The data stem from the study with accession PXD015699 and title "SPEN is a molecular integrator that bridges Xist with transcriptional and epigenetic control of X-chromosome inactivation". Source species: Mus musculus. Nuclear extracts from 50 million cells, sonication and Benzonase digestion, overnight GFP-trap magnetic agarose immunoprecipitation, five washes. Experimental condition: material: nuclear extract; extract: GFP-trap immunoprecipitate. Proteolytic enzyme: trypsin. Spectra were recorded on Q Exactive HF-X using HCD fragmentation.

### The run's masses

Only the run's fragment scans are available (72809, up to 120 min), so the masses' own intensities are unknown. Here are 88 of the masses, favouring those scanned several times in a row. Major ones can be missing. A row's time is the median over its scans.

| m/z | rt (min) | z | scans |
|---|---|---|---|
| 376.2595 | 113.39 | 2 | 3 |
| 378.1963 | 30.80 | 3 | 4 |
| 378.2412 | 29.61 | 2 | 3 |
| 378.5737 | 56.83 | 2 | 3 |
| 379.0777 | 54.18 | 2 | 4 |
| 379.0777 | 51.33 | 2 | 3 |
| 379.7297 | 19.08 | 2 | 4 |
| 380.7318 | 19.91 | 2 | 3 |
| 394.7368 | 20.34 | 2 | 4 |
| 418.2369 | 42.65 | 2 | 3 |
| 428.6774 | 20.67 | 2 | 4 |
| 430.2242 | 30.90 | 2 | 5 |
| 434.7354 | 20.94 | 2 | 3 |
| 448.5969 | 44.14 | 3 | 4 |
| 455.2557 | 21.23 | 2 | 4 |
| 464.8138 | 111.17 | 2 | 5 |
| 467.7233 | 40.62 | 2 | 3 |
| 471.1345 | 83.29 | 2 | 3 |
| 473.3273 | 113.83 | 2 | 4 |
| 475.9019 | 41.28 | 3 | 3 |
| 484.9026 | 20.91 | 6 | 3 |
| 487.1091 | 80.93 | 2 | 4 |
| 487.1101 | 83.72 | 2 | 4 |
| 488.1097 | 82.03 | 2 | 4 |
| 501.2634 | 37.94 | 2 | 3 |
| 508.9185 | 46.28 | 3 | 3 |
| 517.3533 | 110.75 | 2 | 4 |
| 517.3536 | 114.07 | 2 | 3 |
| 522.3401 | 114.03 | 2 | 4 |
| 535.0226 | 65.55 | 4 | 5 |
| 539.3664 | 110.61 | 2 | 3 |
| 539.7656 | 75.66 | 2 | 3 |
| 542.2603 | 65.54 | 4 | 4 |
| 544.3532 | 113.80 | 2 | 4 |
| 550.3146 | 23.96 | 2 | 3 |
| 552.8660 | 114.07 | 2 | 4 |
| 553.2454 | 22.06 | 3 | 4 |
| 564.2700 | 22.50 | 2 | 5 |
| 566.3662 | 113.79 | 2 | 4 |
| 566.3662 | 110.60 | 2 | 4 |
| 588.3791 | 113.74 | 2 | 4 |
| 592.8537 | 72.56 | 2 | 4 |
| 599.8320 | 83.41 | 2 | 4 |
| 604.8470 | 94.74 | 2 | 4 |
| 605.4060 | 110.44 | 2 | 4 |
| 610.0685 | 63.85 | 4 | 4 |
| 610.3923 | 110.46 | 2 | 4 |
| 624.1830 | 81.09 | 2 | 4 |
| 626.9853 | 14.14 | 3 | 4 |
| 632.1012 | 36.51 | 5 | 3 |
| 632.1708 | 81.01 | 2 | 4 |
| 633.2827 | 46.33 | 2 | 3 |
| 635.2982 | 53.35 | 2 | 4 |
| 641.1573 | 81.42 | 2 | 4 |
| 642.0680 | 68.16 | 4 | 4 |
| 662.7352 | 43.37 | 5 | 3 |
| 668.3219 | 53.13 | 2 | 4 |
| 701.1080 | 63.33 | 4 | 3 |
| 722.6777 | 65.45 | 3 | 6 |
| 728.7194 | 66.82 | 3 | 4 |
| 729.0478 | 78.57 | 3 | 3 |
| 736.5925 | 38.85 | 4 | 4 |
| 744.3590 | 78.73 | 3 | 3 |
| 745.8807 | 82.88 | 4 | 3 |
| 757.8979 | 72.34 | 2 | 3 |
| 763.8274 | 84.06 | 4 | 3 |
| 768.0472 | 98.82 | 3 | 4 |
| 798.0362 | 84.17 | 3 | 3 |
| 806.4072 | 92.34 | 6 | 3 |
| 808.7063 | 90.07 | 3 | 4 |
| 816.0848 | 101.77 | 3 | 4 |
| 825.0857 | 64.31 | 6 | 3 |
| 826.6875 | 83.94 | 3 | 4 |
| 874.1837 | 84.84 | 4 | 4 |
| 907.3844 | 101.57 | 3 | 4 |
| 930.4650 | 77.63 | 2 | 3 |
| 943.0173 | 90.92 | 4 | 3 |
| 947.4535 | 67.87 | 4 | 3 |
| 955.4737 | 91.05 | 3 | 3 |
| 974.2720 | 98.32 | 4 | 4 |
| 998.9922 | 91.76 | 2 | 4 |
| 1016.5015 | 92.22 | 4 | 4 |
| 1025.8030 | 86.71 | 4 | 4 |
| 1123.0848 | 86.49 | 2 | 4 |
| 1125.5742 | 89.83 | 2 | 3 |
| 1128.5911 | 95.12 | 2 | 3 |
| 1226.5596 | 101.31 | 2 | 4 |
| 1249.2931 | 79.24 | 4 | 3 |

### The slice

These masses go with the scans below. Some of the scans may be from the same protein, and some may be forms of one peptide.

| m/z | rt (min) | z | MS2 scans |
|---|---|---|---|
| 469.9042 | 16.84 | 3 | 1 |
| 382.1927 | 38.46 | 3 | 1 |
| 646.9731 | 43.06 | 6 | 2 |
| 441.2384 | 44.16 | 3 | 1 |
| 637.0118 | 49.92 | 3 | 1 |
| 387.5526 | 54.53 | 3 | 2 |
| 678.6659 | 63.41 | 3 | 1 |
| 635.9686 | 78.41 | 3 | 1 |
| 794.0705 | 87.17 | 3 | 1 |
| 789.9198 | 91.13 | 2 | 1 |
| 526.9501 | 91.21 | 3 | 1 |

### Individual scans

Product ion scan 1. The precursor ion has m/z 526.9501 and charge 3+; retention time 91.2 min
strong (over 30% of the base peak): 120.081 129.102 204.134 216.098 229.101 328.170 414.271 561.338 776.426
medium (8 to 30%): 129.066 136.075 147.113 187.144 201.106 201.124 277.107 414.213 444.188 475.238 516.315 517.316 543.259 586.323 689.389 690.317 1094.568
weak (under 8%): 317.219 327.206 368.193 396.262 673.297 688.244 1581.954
Proposed sequence: TNPMVFLSQFPLGK - very high
Peak annotations:
120.081  F immonium
129.102  y1-H2O
147.113  y1
201.106  int(PM-CO)
201.124  int(LS)
204.134  y2
216.098  b2
229.101  int(PM)
317.219  y3
328.170  int(PMV)
396.262  y4-H2O
414.271  y4
444.188  b4
475.238  int(PMVF)
543.259  b5
561.338  y5
673.297  b6-NH3
776.426  y7

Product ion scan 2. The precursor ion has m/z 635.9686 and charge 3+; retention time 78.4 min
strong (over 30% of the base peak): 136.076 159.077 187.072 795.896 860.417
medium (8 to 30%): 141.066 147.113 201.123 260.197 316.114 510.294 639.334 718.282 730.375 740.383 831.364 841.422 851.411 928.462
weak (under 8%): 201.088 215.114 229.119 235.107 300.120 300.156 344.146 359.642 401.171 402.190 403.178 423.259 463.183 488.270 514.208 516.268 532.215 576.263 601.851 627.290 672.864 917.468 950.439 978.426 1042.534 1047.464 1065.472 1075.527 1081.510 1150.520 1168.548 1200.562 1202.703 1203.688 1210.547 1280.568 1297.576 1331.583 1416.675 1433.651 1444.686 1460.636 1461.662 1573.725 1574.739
Proposed sequence: DAEMDRIFSTTESYLK - very high
Peak annotations:
136.076  Y immonium
147.113  y1
159.077  a2
187.072  b2
201.088  int(AE)
235.107  int(FS)
260.197  y2
316.114  b3
359.642  b6++
403.178  int(MDR)
423.259  y3
510.294  y4
532.215  int(EMDR)
639.334  y5
672.864  y11++
718.282  b6
730.375  y12++
740.383  y6
795.896  y13++
831.364  b7
841.422  y7
851.411  y14-H2O++
860.417  y14++
928.462  y8
950.439  a8
978.426  b8
1047.464  b9-H2O
1065.472  b9
1075.527  y9

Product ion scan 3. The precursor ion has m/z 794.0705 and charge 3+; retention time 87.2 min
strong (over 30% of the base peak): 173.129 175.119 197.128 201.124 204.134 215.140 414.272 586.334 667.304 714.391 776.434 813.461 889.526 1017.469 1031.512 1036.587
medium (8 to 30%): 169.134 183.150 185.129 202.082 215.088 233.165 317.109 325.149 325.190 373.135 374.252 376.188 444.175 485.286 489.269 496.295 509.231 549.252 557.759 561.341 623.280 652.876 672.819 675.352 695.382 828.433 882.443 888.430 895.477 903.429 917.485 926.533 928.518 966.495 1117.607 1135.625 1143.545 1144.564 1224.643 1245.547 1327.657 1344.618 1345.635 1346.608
Against scan 1, the neutral mass is about 801.36 Da heavier. Shared peaks include scan 1's y2, y4, y5 and y7. Moved by the same mass: scan 1's b2 to 1017.469 (b9 here), b4 to 1245.547 (b11 here), b5 to 1344.618 (b12 here).
Proposed sequence: NSN(+0.98)LSERTNPMVFLSQFPLGK - high; or N(+0.98)SNLSERTNPMVFLSQFPLGK - very low
Peak annotations, assuming the first:
202.082  b2
204.134  y2
317.109  b3
414.272  y4
509.231  b9++
549.252  b10-NH3++
557.759  b10++
561.341  y5
623.280  b11++
672.819  b12++
675.352  int(PMVFLS)
776.434  y7
889.526  y8
903.429  b8
1017.469  b9
1036.587  y9
1245.547  b11
1344.618  b12

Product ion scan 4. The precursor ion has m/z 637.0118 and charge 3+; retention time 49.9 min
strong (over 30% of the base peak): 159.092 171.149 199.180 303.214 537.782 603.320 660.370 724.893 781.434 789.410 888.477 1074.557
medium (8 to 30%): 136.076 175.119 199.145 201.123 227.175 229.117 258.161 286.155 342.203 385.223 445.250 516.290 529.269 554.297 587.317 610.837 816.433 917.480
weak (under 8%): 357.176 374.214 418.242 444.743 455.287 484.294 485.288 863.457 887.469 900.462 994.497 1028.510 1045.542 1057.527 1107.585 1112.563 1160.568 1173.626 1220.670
Proposed sequence: none found

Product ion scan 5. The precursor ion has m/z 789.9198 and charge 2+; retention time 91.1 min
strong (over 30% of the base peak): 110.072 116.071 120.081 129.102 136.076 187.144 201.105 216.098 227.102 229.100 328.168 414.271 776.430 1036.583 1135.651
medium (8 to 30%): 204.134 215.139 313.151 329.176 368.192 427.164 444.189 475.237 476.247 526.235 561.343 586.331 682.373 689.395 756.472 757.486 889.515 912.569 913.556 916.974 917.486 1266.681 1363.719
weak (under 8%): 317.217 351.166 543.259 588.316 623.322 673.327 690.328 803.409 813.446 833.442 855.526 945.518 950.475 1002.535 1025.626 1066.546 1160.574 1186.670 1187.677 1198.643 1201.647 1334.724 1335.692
The same neutral mass as scan 1, at another charge and at about the same time. Shared peaks include scan 1's b2, b4, b5, y2, y3, y4, y5 and y7.
Proposed sequence: TNPMVFLSQFPLGK - very high
Peak annotations:
120.081  F immonium
129.102  y1-H2O
201.105  int(PM-CO)
204.134  y2
216.098  b2
229.100  int(PM)
313.151  b3
317.217  y3
328.168  int(PMV)
414.271  y4
427.164  b4-NH3
444.189  b4
475.237  int(PMVF)
476.247  int(FLSQ)
526.235  b5-NH3
543.259  b5
561.343  y5
682.373  y12++
689.395  y6
690.328  b6
776.430  y7
803.409  b7
889.515  y8
1036.583  y9
1135.651  y10
1266.681  y11

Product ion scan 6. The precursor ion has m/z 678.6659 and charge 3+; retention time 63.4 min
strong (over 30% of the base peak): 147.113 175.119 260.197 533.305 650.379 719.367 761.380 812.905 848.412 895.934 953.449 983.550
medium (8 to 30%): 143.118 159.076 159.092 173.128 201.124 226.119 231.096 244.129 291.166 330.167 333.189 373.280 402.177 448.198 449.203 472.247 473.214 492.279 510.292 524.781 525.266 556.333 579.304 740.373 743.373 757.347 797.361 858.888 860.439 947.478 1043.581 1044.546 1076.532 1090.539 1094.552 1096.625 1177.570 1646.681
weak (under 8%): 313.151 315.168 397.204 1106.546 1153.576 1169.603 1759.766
Compared with scan 2, the neutral mass is about 128.09 Da heavier. Recurring here: that scan's y1, y2 and y4. Shifted by that mass: scan 2's b2 to 315.168 (b3 here).
Proposed sequence: KDAEMDRIFSTTESYLK - very high
Peak annotations:
147.113  y1
226.119  b2-H2O
244.129  b2
260.197  y2
315.168  b3
492.279  y4-H2O
510.292  y4
797.361  b14-H2O++
895.934  y15++
953.449  y16++

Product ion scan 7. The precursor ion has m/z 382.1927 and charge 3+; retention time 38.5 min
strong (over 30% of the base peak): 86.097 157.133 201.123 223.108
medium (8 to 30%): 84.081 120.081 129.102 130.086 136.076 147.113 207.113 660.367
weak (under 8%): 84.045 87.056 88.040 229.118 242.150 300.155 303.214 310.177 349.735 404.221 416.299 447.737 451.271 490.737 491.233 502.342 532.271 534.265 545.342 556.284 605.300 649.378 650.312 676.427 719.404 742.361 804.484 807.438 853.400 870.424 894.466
Proposed sequence: SYSFDEVR(+14.02)K - very high
Peak annotations:
84.045  E-H2O immonium
84.081  K-NH3 immonium
88.040  D immonium
120.081  F immonium
129.102  y1-H2O
130.086  y1-NH3
136.076  Y immonium
147.113  y1
223.108  a2
404.221  y6++
416.299  y3
447.737  y7++
545.342  y4
660.367  y5
807.438  y6
894.466  y7

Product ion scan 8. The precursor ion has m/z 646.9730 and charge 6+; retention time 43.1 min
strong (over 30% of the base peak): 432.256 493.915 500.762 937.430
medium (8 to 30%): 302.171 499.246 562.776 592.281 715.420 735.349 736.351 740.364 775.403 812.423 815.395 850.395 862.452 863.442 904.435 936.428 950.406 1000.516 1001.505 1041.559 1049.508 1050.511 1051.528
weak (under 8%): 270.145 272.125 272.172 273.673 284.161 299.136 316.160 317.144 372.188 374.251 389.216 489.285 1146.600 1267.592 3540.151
Proposed sequence: no peptide assigned

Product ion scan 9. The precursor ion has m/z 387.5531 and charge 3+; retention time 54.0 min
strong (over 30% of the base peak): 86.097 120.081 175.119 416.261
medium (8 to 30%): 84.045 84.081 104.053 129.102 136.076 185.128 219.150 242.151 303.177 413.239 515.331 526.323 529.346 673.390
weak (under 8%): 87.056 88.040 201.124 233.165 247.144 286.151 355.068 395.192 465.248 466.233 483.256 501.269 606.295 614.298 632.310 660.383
Proposed sequence: QLTSAMLLQR - very high
Peak annotations:
84.045  Q-NH3 immonium
86.097  L/I immonium
104.053  M immonium
175.119  y1
242.151  b2
286.151  y2-NH3
303.177  y2
416.261  y3
483.256  b5-H2O
501.269  b5
529.346  y4
614.298  b6-H2O
632.310  b6
660.383  y5

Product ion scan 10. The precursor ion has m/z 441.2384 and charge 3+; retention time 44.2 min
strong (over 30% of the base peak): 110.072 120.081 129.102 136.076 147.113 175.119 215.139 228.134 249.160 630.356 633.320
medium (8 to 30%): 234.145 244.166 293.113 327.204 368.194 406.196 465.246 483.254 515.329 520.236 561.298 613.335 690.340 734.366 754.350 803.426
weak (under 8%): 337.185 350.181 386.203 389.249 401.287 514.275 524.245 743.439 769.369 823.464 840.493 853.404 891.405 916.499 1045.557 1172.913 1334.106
Proposed sequence: LYELLEGDNKK - very high
Peak annotations:
129.102  y1-H2O
136.076  Y immonium
147.113  y1
249.160  a2
389.249  y3
406.196  b3
514.275  y9-H2O++
561.298  y5
690.340  y6
803.426  y7
916.499  y8
1045.557  y9

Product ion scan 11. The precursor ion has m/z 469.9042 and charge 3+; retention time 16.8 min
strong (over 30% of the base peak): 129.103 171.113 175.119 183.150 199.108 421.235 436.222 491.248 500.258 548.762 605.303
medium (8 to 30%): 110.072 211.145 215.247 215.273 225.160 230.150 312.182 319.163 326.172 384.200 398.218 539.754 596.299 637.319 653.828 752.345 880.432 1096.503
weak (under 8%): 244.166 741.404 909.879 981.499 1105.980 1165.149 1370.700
Proposed sequence: TPIDTKDHSTHR - very high
Peak annotations:
110.072  H immonium
171.113  a2
175.119  y1
183.150  int(PI-CO)
199.108  b2
211.145  int(PI)
230.150  int(TK)
312.182  y2
319.163  y5++
326.172  int(PID)
436.222  y11+++
491.248  y8++
500.258  y4
548.762  b10++
596.299  y10-H2O++
605.303  y10++
637.319  y5
653.828  y11++
752.345  y6
880.432  y7
981.499  y8
1096.503  y9

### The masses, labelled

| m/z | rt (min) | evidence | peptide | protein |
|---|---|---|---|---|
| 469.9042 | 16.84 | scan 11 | TPIDTKDHSTHR | Haus3 |
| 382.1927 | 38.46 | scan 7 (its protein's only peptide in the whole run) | SYSFDEVR(+14.02)K | Nampt (rests on one peptide) |
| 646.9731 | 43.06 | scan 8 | not assigned | - |
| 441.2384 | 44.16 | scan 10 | LYELLEGDNKK | Haus3 |
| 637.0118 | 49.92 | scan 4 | not assigned | - |
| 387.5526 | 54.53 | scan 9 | QLTSAMLLQR | Pias2 |
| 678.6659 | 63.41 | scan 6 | KDAEMDRIFSTTESYLK | Ncbp1 |
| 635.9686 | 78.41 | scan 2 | DAEMDRIFSTTESYLK | Ncbp1 |
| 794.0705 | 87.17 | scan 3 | NSN(+0.98)LSERTNPMVFLSQFPLGK (site uncertain) | Haus3 |
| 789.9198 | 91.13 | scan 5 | TNPMVFLSQFPLGK | Haus3 |
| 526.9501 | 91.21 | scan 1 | TNPMVFLSQFPLGK | Haus3 |

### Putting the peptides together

- Scans 1, 3, 5, 10 and 11: 4 peptides of HAUS augmin-like complex subunit 3 (Haus3, Q8QZX2). These scans cover residues 182-202 and 439-461 of its 570 residues.
- Scans 2 and 6: 2 peptides of Nuclear cap-binding protein subunit 1 (Ncbp1, Q3UYV9). These scans cover residues 188-204 of its 790 residues.